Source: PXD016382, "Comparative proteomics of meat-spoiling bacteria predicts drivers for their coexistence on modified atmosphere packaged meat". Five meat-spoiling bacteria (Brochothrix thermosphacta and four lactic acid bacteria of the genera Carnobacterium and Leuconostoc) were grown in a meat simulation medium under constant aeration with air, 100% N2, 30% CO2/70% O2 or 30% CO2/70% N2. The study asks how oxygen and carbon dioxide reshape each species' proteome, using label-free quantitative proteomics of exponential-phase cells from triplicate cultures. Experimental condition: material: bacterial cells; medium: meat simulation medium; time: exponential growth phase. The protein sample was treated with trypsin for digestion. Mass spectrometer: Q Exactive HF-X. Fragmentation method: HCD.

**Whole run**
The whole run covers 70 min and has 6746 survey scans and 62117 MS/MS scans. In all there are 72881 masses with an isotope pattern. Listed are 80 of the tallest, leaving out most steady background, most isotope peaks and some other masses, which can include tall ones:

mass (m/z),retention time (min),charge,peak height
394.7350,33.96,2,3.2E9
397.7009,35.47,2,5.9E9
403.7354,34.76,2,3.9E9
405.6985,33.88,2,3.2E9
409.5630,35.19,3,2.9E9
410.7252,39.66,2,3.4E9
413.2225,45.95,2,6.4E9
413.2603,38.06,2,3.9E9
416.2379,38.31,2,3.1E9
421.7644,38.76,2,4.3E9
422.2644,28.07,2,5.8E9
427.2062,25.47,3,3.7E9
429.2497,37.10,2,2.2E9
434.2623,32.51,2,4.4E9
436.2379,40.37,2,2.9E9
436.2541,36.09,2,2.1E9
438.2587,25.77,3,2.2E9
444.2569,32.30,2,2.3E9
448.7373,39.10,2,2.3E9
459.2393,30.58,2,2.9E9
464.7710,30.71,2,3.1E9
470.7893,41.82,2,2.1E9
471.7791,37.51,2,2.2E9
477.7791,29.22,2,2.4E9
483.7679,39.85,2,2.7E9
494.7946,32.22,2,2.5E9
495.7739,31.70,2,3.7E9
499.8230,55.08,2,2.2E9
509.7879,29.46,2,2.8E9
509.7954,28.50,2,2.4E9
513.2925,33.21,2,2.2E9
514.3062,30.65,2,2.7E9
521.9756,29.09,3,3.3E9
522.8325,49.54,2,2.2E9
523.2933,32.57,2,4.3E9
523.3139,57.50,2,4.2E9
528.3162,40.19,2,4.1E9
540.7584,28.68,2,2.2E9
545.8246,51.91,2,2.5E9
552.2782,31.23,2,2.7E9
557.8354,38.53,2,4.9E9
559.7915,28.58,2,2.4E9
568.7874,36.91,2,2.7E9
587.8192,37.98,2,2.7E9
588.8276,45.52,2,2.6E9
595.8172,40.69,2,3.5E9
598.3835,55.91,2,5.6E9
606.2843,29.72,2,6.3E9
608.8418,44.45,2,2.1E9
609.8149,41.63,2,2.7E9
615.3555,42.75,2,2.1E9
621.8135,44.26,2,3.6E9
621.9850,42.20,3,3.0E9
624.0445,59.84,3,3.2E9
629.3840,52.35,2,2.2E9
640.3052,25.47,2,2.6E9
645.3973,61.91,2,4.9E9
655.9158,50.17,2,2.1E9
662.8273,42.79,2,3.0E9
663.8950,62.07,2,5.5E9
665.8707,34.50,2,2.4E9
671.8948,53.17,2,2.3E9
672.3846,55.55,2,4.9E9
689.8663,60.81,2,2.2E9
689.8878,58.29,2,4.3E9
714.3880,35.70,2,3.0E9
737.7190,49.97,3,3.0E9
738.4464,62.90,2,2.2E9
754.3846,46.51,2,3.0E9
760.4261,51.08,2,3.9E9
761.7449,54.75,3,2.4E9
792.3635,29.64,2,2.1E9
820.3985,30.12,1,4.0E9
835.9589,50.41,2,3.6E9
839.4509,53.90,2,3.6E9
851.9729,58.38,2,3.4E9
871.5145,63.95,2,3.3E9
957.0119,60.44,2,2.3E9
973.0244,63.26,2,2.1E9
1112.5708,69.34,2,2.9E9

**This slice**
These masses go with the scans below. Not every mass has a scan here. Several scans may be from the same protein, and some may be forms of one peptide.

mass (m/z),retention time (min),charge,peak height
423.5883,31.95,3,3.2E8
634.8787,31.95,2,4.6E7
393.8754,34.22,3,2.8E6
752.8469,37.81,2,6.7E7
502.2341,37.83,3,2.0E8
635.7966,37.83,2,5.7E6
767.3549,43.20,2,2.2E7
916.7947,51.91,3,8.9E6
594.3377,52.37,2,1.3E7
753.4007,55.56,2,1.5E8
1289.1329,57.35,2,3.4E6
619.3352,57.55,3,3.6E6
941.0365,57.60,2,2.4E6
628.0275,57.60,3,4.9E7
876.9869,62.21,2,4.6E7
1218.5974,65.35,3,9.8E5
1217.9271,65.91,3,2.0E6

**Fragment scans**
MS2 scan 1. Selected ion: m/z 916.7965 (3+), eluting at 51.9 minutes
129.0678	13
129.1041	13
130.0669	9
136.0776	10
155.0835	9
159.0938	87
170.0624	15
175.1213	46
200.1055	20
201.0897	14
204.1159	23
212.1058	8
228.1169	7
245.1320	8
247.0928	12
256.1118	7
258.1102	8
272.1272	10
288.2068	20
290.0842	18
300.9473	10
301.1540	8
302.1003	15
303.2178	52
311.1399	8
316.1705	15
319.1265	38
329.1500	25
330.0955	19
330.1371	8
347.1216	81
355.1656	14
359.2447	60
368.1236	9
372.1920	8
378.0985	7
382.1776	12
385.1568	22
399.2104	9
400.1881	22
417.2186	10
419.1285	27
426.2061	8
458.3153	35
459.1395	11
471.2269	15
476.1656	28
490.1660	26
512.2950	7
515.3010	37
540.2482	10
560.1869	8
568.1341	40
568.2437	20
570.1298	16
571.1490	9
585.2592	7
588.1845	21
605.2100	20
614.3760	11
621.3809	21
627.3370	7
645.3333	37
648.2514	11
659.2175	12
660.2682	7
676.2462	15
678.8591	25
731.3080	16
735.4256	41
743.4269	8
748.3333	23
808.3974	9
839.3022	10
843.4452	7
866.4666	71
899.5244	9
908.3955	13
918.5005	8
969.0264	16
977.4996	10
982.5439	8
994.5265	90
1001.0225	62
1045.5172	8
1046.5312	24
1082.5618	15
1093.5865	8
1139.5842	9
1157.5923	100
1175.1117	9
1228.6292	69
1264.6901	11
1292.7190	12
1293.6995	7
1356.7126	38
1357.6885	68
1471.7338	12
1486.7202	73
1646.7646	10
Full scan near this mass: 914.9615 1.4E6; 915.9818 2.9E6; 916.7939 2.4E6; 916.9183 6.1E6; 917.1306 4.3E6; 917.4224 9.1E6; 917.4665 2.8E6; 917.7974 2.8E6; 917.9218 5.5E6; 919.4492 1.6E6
Marked peaks:
175.1213 → y(1)
303.2178 → y(2)
515.3010 → y(4)
614.3760 → y(5)
1356.7126 → y(12)
678.8591 → y(12)^2
1471.7338 → y(13)
843.4452 → y(15)^2
1001.0225 → y(18)^2
1082.5618 → y(19)^2
1139.5842 → y(20)^2
129.0678 → b(2)
200.1055 → b(3)
329.1500 → b(4)
400.1881 → b(5)
471.2269 → b(6)
748.3333 → b(8)
982.5439 → y(9)-CH4SO
1292.7190 → y(12)-CH4SO
969.0264 → y(18)-CH4SO^2
311.1399 → b(4)-H2O
382.1776 → b(5)-H2O
568.2437 → b(7)-NH3
731.3080 → b(8)-NH3
301.1540 → a(4)
372.1920 → a(5)
258.1102 → internal GAE
272.1272 → internal AEA
316.1705 → internal PFA
417.2186 → internal PFAT
426.2061 → internal DPNV
645.3333 → internal PFATID
136.0776 → imm(Y)
Likeliest peptide: AGAEAANYPFATIDPNVGM(+15.99)VEVPDKR 99%
From: Ribosome-binding ATPase YchF (ychF, A0A2R8A441)
Probable second peptide in the scan: WC(+57.02)EEAYQMNYVALR (2+), giving y(2) 288.2068, b(2) 347.1216, y(3) 359.2447, y(4) 458.3153, b(3) 476.1656, b(4) 605.2100, y(5) 621.3809, b(5) 676.2462, y(6) 735.4256, y(7) 866.4666, y(8) 994.5265, y(9) 1157.5923, y(10) 1228.6292, y(12) 1486.7202

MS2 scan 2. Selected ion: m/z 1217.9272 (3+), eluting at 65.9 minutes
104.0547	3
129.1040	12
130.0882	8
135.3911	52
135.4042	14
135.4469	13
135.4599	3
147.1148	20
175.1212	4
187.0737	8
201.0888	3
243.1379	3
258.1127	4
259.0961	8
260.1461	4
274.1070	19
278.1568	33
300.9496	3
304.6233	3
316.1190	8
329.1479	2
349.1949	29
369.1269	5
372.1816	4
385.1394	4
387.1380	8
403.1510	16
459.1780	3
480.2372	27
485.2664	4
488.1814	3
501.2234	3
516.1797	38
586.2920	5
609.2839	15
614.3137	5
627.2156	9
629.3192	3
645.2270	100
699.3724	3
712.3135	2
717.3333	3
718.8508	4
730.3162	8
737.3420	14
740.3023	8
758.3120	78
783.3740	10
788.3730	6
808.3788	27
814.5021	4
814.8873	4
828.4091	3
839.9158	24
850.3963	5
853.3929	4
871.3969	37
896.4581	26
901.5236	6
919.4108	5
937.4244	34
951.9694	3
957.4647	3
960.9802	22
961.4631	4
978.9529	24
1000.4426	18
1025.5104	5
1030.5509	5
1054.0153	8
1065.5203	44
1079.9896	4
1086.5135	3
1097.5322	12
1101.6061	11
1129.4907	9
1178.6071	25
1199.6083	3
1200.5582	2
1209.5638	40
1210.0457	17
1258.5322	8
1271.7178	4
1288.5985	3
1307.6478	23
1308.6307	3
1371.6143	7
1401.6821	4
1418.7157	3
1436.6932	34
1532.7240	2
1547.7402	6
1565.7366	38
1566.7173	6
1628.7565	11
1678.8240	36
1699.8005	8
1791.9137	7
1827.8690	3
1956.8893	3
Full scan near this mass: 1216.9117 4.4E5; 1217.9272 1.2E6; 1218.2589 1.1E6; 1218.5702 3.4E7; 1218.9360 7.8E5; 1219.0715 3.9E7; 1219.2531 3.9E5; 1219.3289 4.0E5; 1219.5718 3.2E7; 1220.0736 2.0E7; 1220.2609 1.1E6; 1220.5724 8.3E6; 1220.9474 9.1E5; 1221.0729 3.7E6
Marked peaks:
175.1212 → y(1)
814.5021 → y(7)
901.5236 → y(8)
1030.5509 → y(9)
1101.6061 → y(10)
1271.7178 → y(12)
1418.7157 → y(13)
201.0888 → b(2)
459.1780 → b(4)
1129.4907 → b(10)
1258.5322 → b(11)
1401.6821 → y(13)-NH3
104.0547 → imm(M)
Likeliest peptide: AEEEIAELEDEEKAEFLEEM(+15.99)GIAESGLDQLIR 35%
From: Ribosome-binding ATPase YchF (ychF, A0A2R8A441), if the peptide is right

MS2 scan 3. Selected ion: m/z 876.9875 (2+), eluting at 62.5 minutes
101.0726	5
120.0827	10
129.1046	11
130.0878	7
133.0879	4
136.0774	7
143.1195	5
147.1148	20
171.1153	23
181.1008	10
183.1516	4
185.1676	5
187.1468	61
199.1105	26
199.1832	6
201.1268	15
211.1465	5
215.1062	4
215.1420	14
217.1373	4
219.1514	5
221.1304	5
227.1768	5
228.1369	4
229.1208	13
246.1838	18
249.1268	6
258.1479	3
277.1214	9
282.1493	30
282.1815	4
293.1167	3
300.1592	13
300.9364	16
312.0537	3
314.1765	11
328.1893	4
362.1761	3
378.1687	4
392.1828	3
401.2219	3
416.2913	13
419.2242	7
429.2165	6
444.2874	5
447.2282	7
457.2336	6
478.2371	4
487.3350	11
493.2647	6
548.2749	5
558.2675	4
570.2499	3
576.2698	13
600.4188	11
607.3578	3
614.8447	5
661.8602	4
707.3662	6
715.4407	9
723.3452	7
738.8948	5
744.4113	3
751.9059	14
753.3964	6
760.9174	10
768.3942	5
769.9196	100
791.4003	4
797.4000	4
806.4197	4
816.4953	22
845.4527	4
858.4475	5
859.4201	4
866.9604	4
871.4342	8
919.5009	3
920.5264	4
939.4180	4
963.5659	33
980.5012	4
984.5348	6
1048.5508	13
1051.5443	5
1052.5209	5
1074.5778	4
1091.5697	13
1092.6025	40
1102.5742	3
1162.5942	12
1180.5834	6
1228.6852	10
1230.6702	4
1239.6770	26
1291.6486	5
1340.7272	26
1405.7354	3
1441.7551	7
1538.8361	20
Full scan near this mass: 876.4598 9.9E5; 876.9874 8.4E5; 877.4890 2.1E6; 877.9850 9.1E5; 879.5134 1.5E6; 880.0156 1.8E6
Marked peaks:
147.1148 → y(1)
246.1838 → y(2)
416.2913 → y(4)
487.3350 → y(5)
600.4188 → y(6)
715.4407 → y(7)
816.4953 → y(8)
963.5659 → y(9)
1092.6025 → y(10)
1239.6770 → y(11)
1340.7272 → y(12)
1441.7551 → y(13)
1538.8361 → y(14)
769.9196 → y(14)^2
215.1420 → b(2)
129.1046 → y(1)-H2O
130.0878 → y(1)-NH3
661.8602 → y(12)-H2O^2
760.9174 → y(14)-H2O^2
187.1468 → a(2)
143.1195 → internal GI-CO
171.1153 → internal GI
181.1008 → internal PT-H2O
183.1516 → internal IP-CO
199.1105 → internal PT
201.1268 → internal DI-CO
211.1465 → internal IP
221.1304 → internal TF-CO
229.1208 → internal DI
249.1268 → internal TF
277.1214 → internal FE
282.1493 → internal PTT-H2O
300.1592 → internal PTT
378.1687 → internal TFE
447.2282 → internal PTTF
576.2698 → internal PTTFE
723.3452 → internal PTTFEF
120.0827 → imm(F)
Likeliest peptide: TIPTTFEFTDIAGIVK 99%
From: Ribosome-binding ATPase YchF (ychF, A0A2R8A441)

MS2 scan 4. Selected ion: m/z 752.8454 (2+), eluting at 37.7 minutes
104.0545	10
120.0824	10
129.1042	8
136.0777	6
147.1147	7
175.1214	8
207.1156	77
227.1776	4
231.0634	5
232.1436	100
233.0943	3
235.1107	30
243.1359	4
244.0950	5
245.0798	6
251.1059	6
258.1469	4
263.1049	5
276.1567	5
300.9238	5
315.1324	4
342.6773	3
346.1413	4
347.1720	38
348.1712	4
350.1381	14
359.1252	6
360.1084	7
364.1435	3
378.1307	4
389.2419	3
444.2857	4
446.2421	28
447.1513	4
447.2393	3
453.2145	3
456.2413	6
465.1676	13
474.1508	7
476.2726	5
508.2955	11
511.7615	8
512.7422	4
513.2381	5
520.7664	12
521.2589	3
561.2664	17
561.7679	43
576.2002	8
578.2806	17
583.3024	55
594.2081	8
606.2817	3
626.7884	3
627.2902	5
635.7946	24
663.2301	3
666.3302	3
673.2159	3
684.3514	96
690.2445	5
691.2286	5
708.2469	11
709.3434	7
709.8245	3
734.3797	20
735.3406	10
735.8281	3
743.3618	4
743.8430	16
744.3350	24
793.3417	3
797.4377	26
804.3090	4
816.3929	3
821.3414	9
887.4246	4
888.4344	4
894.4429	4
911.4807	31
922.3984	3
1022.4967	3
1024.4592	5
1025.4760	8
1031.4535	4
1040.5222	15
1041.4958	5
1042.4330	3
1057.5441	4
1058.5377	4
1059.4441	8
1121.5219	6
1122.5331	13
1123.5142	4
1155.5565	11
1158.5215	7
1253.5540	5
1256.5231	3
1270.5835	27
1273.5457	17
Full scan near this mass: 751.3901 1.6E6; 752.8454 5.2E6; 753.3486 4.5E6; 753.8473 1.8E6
Marked peaks:
175.1214 → y(1)
232.1436 → y(2)
347.1720 → y(3)
446.2421 → y(4)
583.3024 → y(5)
684.3514 → y(6)
342.6773 → y(6)^2
797.4377 → y(7)
911.4807 → y(8)
456.2413 → y(8)^2
1040.5222 → y(9)
520.7664 → y(9)^2
1155.5565 → y(10)
578.2806 → y(10)^2
1270.5835 → y(11)
635.7946 → y(11)^2
235.1107 → b(2)
350.1381 → b(3)
465.1676 → b(4)
594.2081 → b(5)
821.3414 → b(7)
922.3984 → b(8)
1059.4441 → b(9)
1158.5215 → b(10)
1273.5457 → b(11)
447.2393 → y(8)-H2O^2
511.7615 → y(9)-H2O^2
1253.5540 → y(11)-NH3
626.7884 → y(11)-H2O^2
576.2002 → b(5)-H2O
690.2445 → b(6)-H2O
691.2286 → b(6)-NH3
804.3090 → b(7)-NH3
1042.4330 → b(9)-NH3
1256.5231 → b(11)-NH3
207.1156 → a(2)
793.3417 → a(7)
1031.4535 → a(9)
743.8430 → parent-H2O^2
744.3350 → parent-NH3^2
231.0634 → internal DD
244.0950 → internal EN
245.0798 → internal DE
263.1049 → internal FD
359.1252 → internal DEN
360.1084 → internal DDE
453.2145 → internal THVD
474.1508 → internal DDEN
120.0824 → imm(F)
Likeliest peptide: SFDDENITHVDGR 99%
From: Ribosome-binding ATPase YchF (ychF, A0A2R8A441)

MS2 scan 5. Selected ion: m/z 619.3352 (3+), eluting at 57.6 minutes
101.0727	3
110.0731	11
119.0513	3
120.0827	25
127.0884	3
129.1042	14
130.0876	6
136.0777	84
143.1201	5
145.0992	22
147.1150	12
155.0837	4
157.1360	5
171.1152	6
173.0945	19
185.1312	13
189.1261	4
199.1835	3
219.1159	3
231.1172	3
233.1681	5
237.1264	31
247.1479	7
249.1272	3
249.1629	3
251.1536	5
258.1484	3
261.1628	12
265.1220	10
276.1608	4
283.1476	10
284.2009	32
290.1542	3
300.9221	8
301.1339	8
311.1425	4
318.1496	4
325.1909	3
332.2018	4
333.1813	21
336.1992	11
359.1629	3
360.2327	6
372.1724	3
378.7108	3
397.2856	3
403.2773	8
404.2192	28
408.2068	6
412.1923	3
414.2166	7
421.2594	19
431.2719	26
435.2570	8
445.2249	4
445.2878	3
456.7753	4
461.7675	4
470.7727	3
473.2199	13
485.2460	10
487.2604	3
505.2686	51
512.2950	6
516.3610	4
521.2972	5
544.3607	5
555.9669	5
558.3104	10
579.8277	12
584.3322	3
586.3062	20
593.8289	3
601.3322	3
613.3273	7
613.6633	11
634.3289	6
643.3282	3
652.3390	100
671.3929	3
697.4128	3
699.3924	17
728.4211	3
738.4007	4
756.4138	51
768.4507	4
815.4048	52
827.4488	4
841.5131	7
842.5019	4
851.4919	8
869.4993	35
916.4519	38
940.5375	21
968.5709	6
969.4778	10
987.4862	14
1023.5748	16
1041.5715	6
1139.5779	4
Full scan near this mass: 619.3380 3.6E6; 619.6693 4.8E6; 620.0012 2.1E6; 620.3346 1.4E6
Marked peaks:
147.1150 → y(1)
276.1608 → y(2)
333.1813 → y(3)
404.2192 → y(4)
505.2686 → y(5)
652.3390 → y(6)
815.4048 → y(7)
408.2068 → y(7)^2
916.4519 → y(8)
987.4862 → y(9)
173.0945 → b(2)
473.2199 → b(4)
586.3062 → b(5)
699.3924 → b(6)
756.4138 → b(7)
378.7108 → b(7)^2
869.4993 → b(8)
435.2570 → b(8)^2
940.5375 → b(9)
470.7727 → b(9)^2
521.2972 → b(10)^2
129.1042 → y(1)-H2O
130.0876 → y(1)-NH3
258.1484 → y(2)-H2O
487.2604 → y(5)-H2O
634.3289 → y(6)-H2O
969.4778 → y(9)-H2O
485.2460 → y(9)-H2O^2
155.0837 → b(2)-H2O
318.1496 → b(3)-H2O
738.4007 → b(7)-H2O
851.4919 → b(8)-H2O
461.7675 → b(9)-H2O^2
1023.5748 → b(10)-H2O
512.2950 → b(10)-H2O^2
593.8289 → b(11)-H2O^2
145.0992 → a(2)
445.2249 → a(4)
558.3104 → a(5)
671.3929 → a(6)
728.4211 → a(7)
613.3273 → parent-H2O^3
613.6633 → parent-NH3^3
143.1201 → internal LG-CO
157.1360 → internal LA-CO
171.1152 → internal LG
185.1312 → internal LA
231.1172 → internal FT-H2O
237.1264 → internal TY-CO
249.1272 → internal FT
251.1536 → internal HL
265.1220 → internal TY
283.1476 → internal YF-CO
284.2009 → internal LLG
301.1339 → internal YH
311.1425 → internal YF
359.1629 → internal TAGE
372.1724 → internal AYH
397.2856 → internal LLGL
412.1923 → internal TYF
414.2166 → internal YHL
421.2594 → internal HLLG
110.0731 → imm(H)
120.0827 → imm(F)
136.0777 → imm(Y)
Likeliest peptide: TAYHLLGLATYFTAGEK 99%
From: Ribosome-binding ATPase YchF (ychF, A0A2R8A441)

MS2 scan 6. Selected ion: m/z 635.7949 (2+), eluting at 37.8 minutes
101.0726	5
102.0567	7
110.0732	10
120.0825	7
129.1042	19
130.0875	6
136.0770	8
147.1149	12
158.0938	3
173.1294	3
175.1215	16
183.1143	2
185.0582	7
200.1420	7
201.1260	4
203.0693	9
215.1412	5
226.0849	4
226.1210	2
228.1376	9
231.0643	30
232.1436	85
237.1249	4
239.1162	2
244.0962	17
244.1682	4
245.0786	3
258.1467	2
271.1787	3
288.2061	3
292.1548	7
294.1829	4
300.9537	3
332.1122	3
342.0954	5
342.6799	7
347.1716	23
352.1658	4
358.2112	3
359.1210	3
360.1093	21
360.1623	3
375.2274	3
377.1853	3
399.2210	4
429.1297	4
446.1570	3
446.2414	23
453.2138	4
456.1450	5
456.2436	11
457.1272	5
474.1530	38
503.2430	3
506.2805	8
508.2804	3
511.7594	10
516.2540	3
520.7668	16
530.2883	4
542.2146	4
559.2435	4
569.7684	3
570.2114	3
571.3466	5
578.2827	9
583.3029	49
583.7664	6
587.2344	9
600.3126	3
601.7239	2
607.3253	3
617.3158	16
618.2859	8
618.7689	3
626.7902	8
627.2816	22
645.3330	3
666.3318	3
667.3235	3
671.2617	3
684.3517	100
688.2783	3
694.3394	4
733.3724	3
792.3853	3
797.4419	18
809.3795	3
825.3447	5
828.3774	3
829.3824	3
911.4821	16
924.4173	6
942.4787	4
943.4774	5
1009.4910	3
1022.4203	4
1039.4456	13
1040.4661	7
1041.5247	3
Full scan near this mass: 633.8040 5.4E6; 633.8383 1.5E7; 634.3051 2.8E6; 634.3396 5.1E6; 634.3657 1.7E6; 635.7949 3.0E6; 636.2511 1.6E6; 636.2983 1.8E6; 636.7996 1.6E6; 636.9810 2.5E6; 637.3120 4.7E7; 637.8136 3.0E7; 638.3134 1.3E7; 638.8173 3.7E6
Relative to scan 4, this peptide measures about 234.10 Da lighter. The two peak together, so the shorter may have broken off the longer in the ion source. Recurring here: scan 4's y(5), y(6), y(6)^2, y(7), y(8), y(8)^2, y(9)^2 and y(10)^2. Moved by the same mass: that scan's b(4) to 231.0643 (b(2) here), b(5) to 360.1093 (b(3) here), b(7) to 587.2344 (b(5) here), b(9) to 825.3447 (b(7) here), b(10) to 924.4173 (b(8) here).
Marked peaks:
175.1215 → y(1)
232.1436 → y(2)
347.1716 → y(3)
446.2414 → y(4)
583.3029 → y(5)
292.1548 → y(5)^2
684.3517 → y(6)
342.6799 → y(6)^2
797.4419 → y(7)
399.2210 → y(7)^2
911.4821 → y(8)
456.2436 → y(8)^2
520.7668 → y(9)^2
578.2827 → y(10)^2
231.0643 → b(2)
360.1093 → b(3)
474.1530 → b(4)
587.2344 → b(5)
825.3447 → b(7)
924.4173 → b(8)
1039.4456 → b(9)
158.0938 → y(1)-NH3
667.3235 → y(6)-NH3
511.7594 → y(9)-H2O^2
569.7684 → y(10)-NH3^2
342.0954 → b(3)-H2O
456.1450 → b(4)-H2O
457.1272 → b(4)-NH3
570.2114 → b(5)-NH3
671.2617 → b(6)-NH3
1022.4203 → b(9)-NH3
203.0693 → a(2)
332.1122 → a(3)
446.1570 → a(4)
559.2435 → a(5)
626.7902 → parent-H2O^2
627.2816 → parent-NH3^2
200.1420 → internal NI-CO
215.1412 → internal IT
226.0849 → internal EN-H2O
228.1376 → internal NI
239.1162 → internal TH
244.0962 → internal EN
245.0786 → internal DE
352.1658 → internal HVD
453.2138 → internal THVD
102.0567 → imm(E)
110.0732 → imm(H)
Likeliest peptide: DDENITHVDGR 99%
From: Ribosome-binding ATPase YchF (ychF, A0A2R8A441)

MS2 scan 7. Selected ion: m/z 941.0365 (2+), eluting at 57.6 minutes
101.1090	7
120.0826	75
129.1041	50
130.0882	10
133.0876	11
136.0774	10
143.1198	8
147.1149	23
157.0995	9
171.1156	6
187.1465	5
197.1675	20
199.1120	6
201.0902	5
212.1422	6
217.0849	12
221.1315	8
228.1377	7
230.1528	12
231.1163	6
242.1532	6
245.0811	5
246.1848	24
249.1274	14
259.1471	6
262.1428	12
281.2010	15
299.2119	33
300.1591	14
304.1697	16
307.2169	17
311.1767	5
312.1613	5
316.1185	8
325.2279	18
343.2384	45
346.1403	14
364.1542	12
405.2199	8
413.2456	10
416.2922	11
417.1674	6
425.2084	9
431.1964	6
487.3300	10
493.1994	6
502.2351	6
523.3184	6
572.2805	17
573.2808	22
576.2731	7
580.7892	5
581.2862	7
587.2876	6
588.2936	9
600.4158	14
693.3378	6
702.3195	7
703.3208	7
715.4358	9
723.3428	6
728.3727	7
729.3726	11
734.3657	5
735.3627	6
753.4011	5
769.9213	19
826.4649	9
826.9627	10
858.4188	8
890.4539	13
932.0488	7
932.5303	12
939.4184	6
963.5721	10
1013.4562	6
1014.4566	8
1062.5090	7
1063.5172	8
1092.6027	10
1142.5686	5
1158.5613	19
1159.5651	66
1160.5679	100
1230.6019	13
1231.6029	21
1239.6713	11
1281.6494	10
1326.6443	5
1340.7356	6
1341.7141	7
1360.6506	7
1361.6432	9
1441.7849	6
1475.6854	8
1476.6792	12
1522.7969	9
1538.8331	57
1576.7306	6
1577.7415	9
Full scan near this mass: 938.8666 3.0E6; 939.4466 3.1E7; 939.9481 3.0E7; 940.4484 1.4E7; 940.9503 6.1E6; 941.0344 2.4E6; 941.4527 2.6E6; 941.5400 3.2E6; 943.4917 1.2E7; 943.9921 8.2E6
Relative to scan 3, the neutral mass is about 128.10 Da heavier. Recurring here: scan 3's y(7), y(9), y(10), y(11), y(12), y(13), y(14) and y(14)^2. Moved by the same mass: that scan's b(2) to 343.2384 (b(3) here).
Marked peaks:
147.1149 → y(1)
246.1848 → y(2)
416.2922 → y(4)
487.3300 → y(5)
600.4158 → y(6)
715.4358 → y(7)
963.5721 → y(9)
1092.6027 → y(10)
1239.6713 → y(11)
1340.7356 → y(12)
1441.7849 → y(13)
1538.8331 → y(14)
769.9213 → y(14)^2
826.4649 → y(15)^2
230.1528 → b(2)
343.2384 → b(3)
1281.6494 → b(11)
1522.7969 → b(14)
129.1041 → y(1)-H2O
130.0882 → y(1)-NH3
212.1422 → b(2)-H2O
325.2279 → b(3)-H2O
101.1090 → a(1)
932.5303 → parent-NH3^2
242.1532 → internal IAG
300.1591 → internal PTT
364.1542 → internal FTD
413.2456 → internal TIPT
493.1994 → internal EFTD
576.2731 → internal PTTFE
723.3428 → internal PTTFEF
120.0826 → imm(F)
826.9627 → y(15)^2 isotope
Likeliest peptide: KTIPTTFEFTDIAGIVK 99%
From: Ribosome-binding ATPase YchF (ychF, A0A2R8A441)
Probable second peptide in the scan: GVFTDEAPGFEGVFYDK (2+), giving b(2) 157.0995, y(2) 262.1428, b(3) 304.1697, b(4) 405.2199, y(3) 425.2084, y(4) 572.2805, y(6) 728.3727, y(10) 1158.5613

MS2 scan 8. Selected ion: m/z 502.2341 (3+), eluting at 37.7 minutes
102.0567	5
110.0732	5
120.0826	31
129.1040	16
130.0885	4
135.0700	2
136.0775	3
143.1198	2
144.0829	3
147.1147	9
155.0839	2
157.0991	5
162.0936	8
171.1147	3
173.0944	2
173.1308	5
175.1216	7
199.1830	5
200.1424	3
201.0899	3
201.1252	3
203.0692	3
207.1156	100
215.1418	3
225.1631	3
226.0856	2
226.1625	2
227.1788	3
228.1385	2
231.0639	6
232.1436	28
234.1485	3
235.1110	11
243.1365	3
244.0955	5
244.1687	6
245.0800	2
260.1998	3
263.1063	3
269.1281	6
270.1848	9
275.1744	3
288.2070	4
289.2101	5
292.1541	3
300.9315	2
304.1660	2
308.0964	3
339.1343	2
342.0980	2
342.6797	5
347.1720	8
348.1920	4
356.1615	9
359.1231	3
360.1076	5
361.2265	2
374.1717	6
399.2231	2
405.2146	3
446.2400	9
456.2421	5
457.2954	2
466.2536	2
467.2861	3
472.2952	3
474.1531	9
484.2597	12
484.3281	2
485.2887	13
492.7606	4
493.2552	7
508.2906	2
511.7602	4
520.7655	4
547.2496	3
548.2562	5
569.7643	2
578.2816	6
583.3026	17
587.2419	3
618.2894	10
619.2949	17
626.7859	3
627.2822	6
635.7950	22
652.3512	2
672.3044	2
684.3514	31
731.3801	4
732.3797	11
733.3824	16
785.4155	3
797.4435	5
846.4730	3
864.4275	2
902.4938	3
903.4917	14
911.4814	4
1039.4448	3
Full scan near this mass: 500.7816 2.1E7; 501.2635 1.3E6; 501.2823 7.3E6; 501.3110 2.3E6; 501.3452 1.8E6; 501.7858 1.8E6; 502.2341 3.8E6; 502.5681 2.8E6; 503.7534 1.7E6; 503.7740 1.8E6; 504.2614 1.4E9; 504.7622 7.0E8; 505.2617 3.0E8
Same neutral mass as scan 4, at another charge and at about the same time. Shared peaks include that scan's y(6), y(6)^2, y(7), y(8), y(8)^2, y(9)^2, y(10)^2 and y(11)^2.
Marked peaks:
175.1216 → y(1)
232.1436 → y(2)
347.1720 → y(3)
446.2400 → y(4)
583.3026 → y(5)
292.1541 → y(5)^2
684.3514 → y(6)
342.6797 → y(6)^2
797.4435 → y(7)
399.2231 → y(7)^2
911.4814 → y(8)
456.2421 → y(8)^2
520.7655 → y(9)^2
578.2816 → y(10)^2
635.7950 → y(11)^2
235.1110 → b(2)
511.7602 → y(9)-H2O^2
569.7643 → y(10)-NH3^2
626.7859 → y(11)-H2O^2
627.2822 → y(11)-NH3^2
207.1156 → a(2)
200.1424 → internal NI-CO
203.0692 → internal DD-CO
215.1418 → internal IT
226.0856 → internal EN-H2O
228.1385 → internal NI
231.0639 → internal DD
244.0955 → internal EN
245.0800 → internal DE
263.1063 → internal FD
342.0980 → internal DDE-H2O
359.1231 → internal DEN
360.1076 → internal DDE
474.1531 → internal DDEN
102.0567 → imm(E)
110.0732 → imm(H)
120.0826 → imm(F)
Likeliest peptide: SFDDENITHVDGR 99%
From: Ribosome-binding ATPase YchF (ychF, A0A2R8A441)

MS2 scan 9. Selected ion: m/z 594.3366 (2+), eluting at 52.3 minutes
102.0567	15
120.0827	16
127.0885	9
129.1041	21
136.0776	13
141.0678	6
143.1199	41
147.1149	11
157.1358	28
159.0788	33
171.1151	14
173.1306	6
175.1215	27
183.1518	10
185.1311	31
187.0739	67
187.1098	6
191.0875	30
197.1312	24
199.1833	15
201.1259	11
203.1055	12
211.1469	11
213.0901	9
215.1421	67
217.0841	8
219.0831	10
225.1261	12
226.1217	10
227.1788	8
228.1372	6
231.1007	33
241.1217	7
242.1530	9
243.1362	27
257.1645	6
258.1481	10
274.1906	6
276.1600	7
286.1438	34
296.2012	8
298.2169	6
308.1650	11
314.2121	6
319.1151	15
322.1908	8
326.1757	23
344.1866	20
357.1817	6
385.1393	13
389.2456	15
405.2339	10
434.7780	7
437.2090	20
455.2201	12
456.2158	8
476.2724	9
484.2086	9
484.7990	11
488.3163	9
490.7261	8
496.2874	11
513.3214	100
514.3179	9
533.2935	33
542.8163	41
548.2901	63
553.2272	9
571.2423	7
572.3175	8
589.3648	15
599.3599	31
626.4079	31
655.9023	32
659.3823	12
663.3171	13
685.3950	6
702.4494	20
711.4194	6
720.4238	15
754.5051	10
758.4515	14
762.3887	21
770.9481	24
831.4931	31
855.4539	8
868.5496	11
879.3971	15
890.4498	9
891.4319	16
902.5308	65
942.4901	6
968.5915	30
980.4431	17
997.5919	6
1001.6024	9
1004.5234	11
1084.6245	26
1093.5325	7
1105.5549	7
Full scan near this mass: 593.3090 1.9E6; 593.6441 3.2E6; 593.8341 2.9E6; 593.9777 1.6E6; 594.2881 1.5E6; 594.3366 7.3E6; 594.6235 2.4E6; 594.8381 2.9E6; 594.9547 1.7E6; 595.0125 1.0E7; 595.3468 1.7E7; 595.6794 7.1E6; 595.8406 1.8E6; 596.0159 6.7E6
Marked peaks:
147.1149 → y(1)
276.1600 → y(2)
389.2456 → y(3)
488.3163 → y(4)
589.3648 → y(5)
702.4494 → y(6)
831.4931 → y(7)
902.5308 → y(8)
1001.6024 → y(9)
187.0739 → b(2)
286.1438 → b(3)
357.1817 → b(4)
129.1041 → y(1)-H2O
159.0788 → a(2)
258.1481 → a(3)
102.0567 → imm(E)
Likeliest peptide: DAVAELTVLEK 99%
From: Ribosome-binding ATPase YchF (ychF, A0A2R8A441)

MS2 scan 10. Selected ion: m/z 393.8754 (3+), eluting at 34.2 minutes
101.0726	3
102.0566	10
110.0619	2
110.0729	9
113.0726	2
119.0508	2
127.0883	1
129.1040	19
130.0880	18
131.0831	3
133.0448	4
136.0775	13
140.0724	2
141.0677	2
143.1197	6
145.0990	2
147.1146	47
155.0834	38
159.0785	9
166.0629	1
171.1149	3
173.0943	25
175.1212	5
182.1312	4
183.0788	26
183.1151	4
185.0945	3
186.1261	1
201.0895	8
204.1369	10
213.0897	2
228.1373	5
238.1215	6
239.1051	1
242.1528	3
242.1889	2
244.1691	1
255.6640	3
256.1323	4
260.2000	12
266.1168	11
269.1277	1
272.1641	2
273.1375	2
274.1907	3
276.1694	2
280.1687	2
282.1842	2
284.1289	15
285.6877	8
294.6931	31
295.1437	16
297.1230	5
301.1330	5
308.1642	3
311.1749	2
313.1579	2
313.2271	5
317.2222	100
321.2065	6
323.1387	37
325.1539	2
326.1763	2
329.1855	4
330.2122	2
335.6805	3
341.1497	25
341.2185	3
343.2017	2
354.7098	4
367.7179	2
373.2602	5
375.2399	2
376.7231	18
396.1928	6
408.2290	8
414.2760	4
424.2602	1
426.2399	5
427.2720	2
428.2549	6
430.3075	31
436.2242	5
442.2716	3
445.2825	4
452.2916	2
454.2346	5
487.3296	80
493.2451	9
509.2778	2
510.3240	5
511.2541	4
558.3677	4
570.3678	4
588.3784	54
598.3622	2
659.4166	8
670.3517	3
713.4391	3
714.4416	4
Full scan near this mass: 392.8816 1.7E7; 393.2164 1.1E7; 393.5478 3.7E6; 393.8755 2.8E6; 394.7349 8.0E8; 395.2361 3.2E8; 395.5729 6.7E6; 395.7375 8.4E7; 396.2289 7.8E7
Marked peaks:
175.1212 → y(1)
274.1907 → y(2)
373.2602 → y(3)
510.3240 → y(4)
255.6640 → y(4)^2
670.3517 → y(5)
335.6805 → y(5)^2
183.1151 → a(2)
101.0726 → imm(Q)
110.0729 → imm(H)
133.0448 → imm(C(cam))
Likeliest peptide: (-17.03)-QVDAIC(+57.02)HVVR 55%
From: Ribosome-binding ATPase YchF (ychF, A0A2R8A441), if the peptide is right

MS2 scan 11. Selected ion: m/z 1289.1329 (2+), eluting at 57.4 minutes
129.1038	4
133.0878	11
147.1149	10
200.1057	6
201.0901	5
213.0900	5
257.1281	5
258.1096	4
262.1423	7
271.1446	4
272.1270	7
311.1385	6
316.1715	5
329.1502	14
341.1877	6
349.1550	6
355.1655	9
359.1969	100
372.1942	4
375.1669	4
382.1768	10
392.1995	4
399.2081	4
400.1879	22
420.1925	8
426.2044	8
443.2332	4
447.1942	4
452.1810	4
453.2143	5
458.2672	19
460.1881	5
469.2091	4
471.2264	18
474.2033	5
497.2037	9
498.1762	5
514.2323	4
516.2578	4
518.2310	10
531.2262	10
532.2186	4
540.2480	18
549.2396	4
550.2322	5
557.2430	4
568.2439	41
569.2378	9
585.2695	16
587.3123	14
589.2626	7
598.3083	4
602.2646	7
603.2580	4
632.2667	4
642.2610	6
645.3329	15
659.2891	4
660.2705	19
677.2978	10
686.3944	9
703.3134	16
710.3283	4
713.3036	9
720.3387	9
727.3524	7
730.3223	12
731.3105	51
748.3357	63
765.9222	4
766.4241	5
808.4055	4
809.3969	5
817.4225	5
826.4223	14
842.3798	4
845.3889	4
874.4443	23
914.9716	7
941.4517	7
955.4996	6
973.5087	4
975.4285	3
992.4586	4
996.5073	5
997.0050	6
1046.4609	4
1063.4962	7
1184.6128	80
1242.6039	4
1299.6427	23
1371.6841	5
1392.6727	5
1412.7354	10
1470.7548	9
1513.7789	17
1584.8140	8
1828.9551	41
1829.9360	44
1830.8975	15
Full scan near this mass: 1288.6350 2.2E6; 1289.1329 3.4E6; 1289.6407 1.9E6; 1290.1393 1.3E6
Marked peaks:
147.1149 → y(1)
262.1423 → y(2)
359.1969 → y(3)
458.2672 → y(4)
587.3123 → y(5)
817.4225 → y(7)
874.4443 → y(8)
973.5087 → y(9)
1184.6128 → y(11)
1299.6427 → y(12)
1412.7354 → y(13)
1513.7789 → y(14)
1584.8140 → y(15)
914.9716 → y(17)^2
996.5073 → y(18)^2
200.1057 → b(3)
329.1502 → b(4)
400.1879 → b(5)
471.2264 → b(6)
585.2695 → b(7)
748.3357 → b(8)
845.3889 → b(9)
992.4586 → b(10)
1063.4962 → b(11)
1392.6727 → b(14)
129.1038 → y(1)-H2O
341.1877 → y(3)-H2O
955.4996 → y(9)-H2O
311.1385 → b(4)-H2O
382.1768 → b(5)-H2O
453.2143 → b(6)-H2O
568.2439 → b(7)-NH3
730.3223 → b(8)-H2O
731.3105 → b(8)-NH3
975.4285 → b(10)-NH3
372.1942 → a(5)
443.2332 → a(6)
720.3387 → a(8)
201.0901 → internal AE
213.0900 → internal DP
257.1281 → internal AAN
258.1096 → internal GAE
271.1446 → internal NVG
272.1270 → internal AEA
316.1715 → internal PFA
349.1550 → internal ANY
420.1925 → internal AANY
426.2044 → internal DPNV
598.3083 → internal PNVGMV
645.3329 → internal PFATID
997.0050 → y(18)^2 isotope
Likeliest peptide: AGAEAANYPFATIDPNVGMVEVPDK isolated at M+1 99%
From: Ribosome-binding ATPase YchF (ychF, A0A2R8A441)

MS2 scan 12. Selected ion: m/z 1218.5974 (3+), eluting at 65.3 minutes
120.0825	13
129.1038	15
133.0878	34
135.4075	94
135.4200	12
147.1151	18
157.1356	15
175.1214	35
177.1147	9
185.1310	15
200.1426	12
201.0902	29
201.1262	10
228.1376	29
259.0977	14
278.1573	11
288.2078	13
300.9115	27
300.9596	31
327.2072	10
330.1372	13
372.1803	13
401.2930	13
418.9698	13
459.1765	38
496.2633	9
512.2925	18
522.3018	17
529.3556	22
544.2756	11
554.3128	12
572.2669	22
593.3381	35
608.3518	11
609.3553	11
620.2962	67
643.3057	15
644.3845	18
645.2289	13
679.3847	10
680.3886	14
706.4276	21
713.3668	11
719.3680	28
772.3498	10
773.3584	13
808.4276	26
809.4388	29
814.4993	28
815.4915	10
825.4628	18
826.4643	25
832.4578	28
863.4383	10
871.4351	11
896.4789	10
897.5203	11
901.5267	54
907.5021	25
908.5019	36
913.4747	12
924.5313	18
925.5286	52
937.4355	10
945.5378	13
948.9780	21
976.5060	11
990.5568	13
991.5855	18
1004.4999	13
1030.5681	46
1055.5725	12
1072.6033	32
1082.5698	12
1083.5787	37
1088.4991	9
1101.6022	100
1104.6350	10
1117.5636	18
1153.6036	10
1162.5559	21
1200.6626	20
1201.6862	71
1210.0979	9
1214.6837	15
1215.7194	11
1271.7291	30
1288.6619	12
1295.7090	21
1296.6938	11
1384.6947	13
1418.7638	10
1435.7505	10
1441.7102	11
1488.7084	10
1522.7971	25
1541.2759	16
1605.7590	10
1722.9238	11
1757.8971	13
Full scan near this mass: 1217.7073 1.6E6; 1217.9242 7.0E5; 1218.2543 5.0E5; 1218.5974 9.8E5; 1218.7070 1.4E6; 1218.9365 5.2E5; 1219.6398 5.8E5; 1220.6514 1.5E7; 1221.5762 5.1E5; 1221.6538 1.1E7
Marked peaks:
175.1214 → y(1)
288.2078 → y(2)
401.2930 → y(3)
529.3556 → y(4)
644.3845 → y(5)
814.4993 → y(7)
901.5267 → y(8)
1030.5681 → y(9)
1101.6022 → y(10)
1214.6837 → y(11)
1271.7291 → y(12)
1418.7638 → y(13)
201.0902 → b(2)
330.1372 → b(3)
459.1765 → b(4)
572.2669 → b(5)
643.3057 → b(6)
772.3498 → b(7)
372.1803 → internal EEI
120.0825 → imm(F)
773.3584 → b(7) isotope
Likeliest peptide: AEEEIAELEDEEKAEFLEEM(+15.99)GIAESGLDQLIR isolated at M+2 90%
From: Ribosome-binding ATPase YchF (ychF, A0A2R8A441)

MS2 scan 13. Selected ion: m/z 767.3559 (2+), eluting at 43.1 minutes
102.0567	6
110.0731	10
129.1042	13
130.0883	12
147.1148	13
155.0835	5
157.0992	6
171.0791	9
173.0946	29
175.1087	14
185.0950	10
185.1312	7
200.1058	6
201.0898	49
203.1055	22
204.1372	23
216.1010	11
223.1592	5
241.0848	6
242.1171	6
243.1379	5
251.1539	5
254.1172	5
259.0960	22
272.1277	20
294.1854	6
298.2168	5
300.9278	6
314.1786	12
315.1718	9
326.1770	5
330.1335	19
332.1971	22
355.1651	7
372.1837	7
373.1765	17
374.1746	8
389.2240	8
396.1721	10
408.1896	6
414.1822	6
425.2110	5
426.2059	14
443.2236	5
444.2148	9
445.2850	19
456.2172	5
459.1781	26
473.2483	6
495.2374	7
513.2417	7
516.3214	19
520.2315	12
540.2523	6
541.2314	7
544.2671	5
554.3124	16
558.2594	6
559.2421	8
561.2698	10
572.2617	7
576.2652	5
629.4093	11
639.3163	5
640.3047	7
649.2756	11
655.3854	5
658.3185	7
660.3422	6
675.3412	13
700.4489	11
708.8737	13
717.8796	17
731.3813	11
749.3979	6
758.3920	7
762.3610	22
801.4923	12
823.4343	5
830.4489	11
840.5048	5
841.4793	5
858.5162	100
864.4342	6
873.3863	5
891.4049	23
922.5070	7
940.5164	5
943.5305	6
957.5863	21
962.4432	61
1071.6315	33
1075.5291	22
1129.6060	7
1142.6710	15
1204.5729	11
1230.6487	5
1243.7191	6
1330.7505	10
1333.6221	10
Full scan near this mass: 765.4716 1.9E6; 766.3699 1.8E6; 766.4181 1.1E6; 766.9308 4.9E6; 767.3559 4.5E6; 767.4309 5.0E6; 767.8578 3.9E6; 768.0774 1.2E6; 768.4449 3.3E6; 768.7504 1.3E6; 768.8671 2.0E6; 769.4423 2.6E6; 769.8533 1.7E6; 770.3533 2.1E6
Marked peaks:
147.1148 → y(1)
520.2315 → y(4)
649.2756 → y(5)
762.3610 → y(6)
891.4049 → y(7)
962.4432 → y(8)
1075.5291 → y(9)
1204.5729 → y(10)
1333.6221 → y(11)
201.0898 → b(2)
330.1335 → b(3)
459.1781 → b(4)
572.2617 → b(5)
129.1042 → y(1)-H2O
130.0883 → y(1)-NH3
873.3863 → y(7)-H2O
173.0946 → a(2)
544.2671 → a(5)
372.1837 → internal EEI
102.0567 → imm(E)
Likeliest peptide: AEEEIAELEDEEK 99%
From: Ribosome-binding ATPase YchF (ychF, A0A2R8A441)
Probable second peptide in the scan: TTSTANVGTALALQGK (2+), giving b(2) 203.1055, y(2) 204.1372, y(3) 332.1971, y(4) 445.2850, y(5) 516.3214, b(6) 576.2652, y(6) 629.4093, b(7) 675.3412, y(7) 700.4489, y(8) 801.4923, y(9) 858.5162, y(10) 957.5863, y(11) 1071.6315, y(12) 1142.6710, y(13) 1243.7191, y(14) 1330.7505

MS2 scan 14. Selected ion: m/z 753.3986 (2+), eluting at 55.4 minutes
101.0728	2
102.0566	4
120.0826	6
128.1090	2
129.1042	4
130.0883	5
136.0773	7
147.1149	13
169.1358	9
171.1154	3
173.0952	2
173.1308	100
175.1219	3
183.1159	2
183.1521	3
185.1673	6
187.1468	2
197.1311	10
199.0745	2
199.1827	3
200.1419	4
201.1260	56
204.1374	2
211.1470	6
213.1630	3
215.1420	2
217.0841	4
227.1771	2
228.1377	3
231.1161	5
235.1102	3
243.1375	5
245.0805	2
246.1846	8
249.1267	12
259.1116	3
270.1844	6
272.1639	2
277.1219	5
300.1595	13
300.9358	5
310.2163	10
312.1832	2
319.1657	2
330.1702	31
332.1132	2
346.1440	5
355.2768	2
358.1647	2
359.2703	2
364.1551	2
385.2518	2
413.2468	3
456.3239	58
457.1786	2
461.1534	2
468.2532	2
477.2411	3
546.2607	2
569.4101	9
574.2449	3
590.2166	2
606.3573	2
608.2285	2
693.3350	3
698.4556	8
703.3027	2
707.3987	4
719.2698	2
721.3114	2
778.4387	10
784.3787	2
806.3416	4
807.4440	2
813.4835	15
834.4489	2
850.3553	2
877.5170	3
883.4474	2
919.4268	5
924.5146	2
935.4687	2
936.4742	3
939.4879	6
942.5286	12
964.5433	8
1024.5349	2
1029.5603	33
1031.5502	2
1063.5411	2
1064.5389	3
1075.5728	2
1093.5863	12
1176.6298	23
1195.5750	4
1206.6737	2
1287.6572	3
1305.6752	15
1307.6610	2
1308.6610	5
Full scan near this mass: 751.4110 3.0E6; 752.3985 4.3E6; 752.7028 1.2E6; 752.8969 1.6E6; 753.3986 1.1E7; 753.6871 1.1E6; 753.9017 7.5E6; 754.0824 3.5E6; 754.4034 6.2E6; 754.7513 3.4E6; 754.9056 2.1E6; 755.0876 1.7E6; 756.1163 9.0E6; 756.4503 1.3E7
Marked peaks:
147.1149 → y(1)
246.1846 → y(2)
359.2703 → y(3)
456.3239 → y(4)
569.4101 → y(5)
698.4556 → y(6)
813.4835 → y(7)
942.5286 → y(8)
1029.5603 → y(9)
1176.6298 → y(10)
1305.6752 → y(11)
201.1260 → b(2)
330.1702 → b(3)
477.2411 → b(4)
129.1042 → y(1)-H2O
130.0883 → y(1)-NH3
924.5146 → y(8)-H2O
1287.6572 → y(11)-H2O
183.1159 → b(2)-H2O
546.2607 → b(5)-H2O
173.1308 → a(2)
183.1521 → internal LP-CO
185.1673 → internal LV-CO
199.0745 → internal SE-H2O
211.1470 → internal LP
213.1630 → internal LV
215.1420 → internal IE-CO
217.0841 → internal SE
235.1102 → internal FS
243.1375 → internal IE
245.0805 → internal ED
249.1267 → internal EF-CO
259.1116 → internal EF-H2O
277.1219 → internal EF
310.2163 → internal PLV
332.1132 → internal SED
346.1440 → internal EFS-H2O
358.1647 → internal DEL
364.1551 → internal EFS
102.0566 → imm(E)
120.0826 → imm(F)
Likeliest peptide: SIEFSEDELPLVK 99%
From: Ribosome-binding ATPase YchF (ychF, A0A2R8A441)

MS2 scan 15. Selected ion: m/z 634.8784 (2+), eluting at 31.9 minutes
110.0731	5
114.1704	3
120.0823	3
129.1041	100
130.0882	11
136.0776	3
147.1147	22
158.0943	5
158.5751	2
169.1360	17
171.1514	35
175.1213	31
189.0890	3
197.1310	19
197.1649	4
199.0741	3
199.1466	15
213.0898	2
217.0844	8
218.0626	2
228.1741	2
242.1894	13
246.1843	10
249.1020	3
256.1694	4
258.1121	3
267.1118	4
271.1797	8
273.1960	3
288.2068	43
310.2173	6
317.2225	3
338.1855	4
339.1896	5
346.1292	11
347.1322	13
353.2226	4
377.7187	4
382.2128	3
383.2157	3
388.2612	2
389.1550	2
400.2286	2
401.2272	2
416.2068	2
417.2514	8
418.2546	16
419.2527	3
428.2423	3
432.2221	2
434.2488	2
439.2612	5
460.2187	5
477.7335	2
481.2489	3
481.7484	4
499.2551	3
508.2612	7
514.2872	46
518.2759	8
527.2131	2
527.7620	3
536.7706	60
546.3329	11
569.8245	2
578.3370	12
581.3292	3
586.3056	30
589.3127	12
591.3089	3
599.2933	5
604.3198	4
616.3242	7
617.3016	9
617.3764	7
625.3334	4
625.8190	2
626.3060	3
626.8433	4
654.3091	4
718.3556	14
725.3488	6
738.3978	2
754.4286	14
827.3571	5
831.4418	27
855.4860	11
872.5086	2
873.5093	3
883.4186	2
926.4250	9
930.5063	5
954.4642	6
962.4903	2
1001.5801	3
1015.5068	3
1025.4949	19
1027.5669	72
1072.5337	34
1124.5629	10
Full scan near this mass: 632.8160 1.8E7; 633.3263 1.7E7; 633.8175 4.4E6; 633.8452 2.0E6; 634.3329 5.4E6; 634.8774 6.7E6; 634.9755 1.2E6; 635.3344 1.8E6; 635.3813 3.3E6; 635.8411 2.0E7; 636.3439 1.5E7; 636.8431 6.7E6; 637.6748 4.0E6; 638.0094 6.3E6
Marked peaks:
175.1213 → y(1)
518.2759 → y(5)
589.3127 → y(6)
718.3556 → y(7)
831.4418 → y(8)
930.5063 → y(9)
1027.5669 → y(10)
514.2872 → y(10)^2
578.3370 → y(11)^2
242.1894 → b(2)
158.0943 → y(1)-NH3
569.8245 → y(11)-NH3^2
258.1121 → internal EAG
310.2173 → internal PVL
439.2612 → internal PVLE
Likeliest peptide: IKPVLEAGQSAR 99%
From: Ribosome-binding ATPase YchF (ychF, A0A2R8A441)

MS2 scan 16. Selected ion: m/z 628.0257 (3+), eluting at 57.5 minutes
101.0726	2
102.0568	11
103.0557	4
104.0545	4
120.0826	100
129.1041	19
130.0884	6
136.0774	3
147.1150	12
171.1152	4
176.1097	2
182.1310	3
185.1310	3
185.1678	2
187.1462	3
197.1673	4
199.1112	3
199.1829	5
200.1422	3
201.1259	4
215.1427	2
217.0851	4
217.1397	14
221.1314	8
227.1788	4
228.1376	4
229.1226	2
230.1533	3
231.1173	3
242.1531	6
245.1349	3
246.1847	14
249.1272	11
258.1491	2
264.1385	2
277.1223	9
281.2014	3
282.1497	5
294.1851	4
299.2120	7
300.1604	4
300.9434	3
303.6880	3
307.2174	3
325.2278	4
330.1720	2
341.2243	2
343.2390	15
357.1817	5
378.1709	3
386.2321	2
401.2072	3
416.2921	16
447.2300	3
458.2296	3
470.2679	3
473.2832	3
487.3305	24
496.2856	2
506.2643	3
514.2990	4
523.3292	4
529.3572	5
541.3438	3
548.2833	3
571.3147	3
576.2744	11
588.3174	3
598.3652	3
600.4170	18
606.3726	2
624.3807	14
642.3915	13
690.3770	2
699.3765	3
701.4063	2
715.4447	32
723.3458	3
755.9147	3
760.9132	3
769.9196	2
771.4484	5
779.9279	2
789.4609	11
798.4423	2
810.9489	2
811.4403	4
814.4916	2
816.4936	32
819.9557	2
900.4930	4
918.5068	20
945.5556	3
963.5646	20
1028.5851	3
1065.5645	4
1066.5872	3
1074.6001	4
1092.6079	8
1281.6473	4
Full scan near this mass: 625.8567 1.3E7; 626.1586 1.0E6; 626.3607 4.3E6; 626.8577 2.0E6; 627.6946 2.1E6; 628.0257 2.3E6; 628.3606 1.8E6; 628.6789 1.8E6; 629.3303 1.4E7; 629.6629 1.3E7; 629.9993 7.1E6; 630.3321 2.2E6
Marked peaks:
147.1150 → y(1)
246.1847 → y(2)
416.2921 → y(4)
487.3305 → y(5)
600.4170 → y(6)
715.4447 → y(7)
816.4936 → y(8)
963.5646 → y(9)
1092.6079 → y(10)
769.9196 → y(14)^2
230.1533 → b(2)
343.2390 → b(3)
541.3438 → b(5)
642.3915 → b(6)
789.4609 → b(7)
918.5068 → b(8)
1281.6473 → b(11)
129.1041 → y(1)-H2O
130.0884 → y(1)-NH3
945.5556 → y(9)-H2O
473.2832 → y(9)-H2O^2
1074.6001 → y(10)-H2O
760.9132 → y(14)-H2O^2
325.2278 → b(3)-H2O
523.3292 → b(5)-H2O
624.3807 → b(6)-H2O
771.4484 → b(7)-H2O
386.2321 → b(7)-H2O^2
900.4930 → b(8)-H2O
171.1152 → internal GI
185.1310 → internal IA
187.1462 → internal TI-CO
199.1112 → internal PT
201.1259 → internal DI-CO
215.1427 → internal TI
217.0851 → internal TD
221.1314 → internal TF-CO
229.1226 → internal DI
231.1173 → internal TF-H2O
242.1531 → internal IAG
249.1272 → internal TF
277.1223 → internal FE
282.1497 → internal PTT-H2O
300.1604 → internal PTT
330.1720 → internal TDI
341.2243 → internal AGIV
357.1817 → internal DIAG
378.1709 → internal TFE
401.2072 → internal TDIA
447.2300 → internal PTTF
576.2744 → internal PTTFE
723.3458 → internal PTTFEF
102.0568 → imm(E)
120.0826 → imm(F)
Likeliest peptide: KTIPTTFEFTDIAGIVK isolated at M+1 99%
From: Ribosome-binding ATPase YchF (ychF, A0A2R8A441)

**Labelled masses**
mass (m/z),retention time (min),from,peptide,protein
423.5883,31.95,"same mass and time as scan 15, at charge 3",IKPVLEAGQSAR,ychF
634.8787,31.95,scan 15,IKPVLEAGQSAR,ychF
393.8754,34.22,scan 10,(-17.03)-QVDAIC(+57.02)HVVR (uncertain),"ychF, if the peptide is right"
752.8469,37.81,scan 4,SFDDENITHVDGR,ychF
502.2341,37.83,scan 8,SFDDENITHVDGR,ychF
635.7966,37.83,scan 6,DDENITHVDGR,ychF
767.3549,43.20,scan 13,AEEEIAELEDEEK,ychF
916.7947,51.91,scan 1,AGAEAANYPFATIDPNVGM(+15.99)VEVPDKR,ychF
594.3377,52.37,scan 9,DAVAELTVLEK,ychF
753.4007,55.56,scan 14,SIEFSEDELPLVK,ychF
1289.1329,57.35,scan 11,AGAEAANYPFATIDPNVGMVEVPDK isolated at M+1,ychF
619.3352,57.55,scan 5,TAYHLLGLATYFTAGEK,ychF
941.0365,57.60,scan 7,KTIPTTFEFTDIAGIVK,ychF
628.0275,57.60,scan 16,KTIPTTFEFTDIAGIVK isolated at M+1,ychF
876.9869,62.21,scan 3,TIPTTFEFTDIAGIVK,ychF
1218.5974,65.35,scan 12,AEEEIAELEDEEKAEFLEEM(+15.99)GIAESGLDQLIR isolated at M+2,ychF
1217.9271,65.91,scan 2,AEEEIAELEDEEKAEFLEEM(+15.99)GIAESGLDQLIR (only a guess),"ychF, if the peptide is right"

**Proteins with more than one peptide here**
- Scans 1, 3, 4, 5, 6, 7, 8, 9, 11, 12, 13, 14, 15 and 16: 12 peptides of Ribosome-binding ATPase YchF (ychF, A0A2R8A441). These scans cover residues 25-50, 62-78, 106-118, 157-192 and 243-291 of its 366 residues. Scans 2 and 10 may belong here too.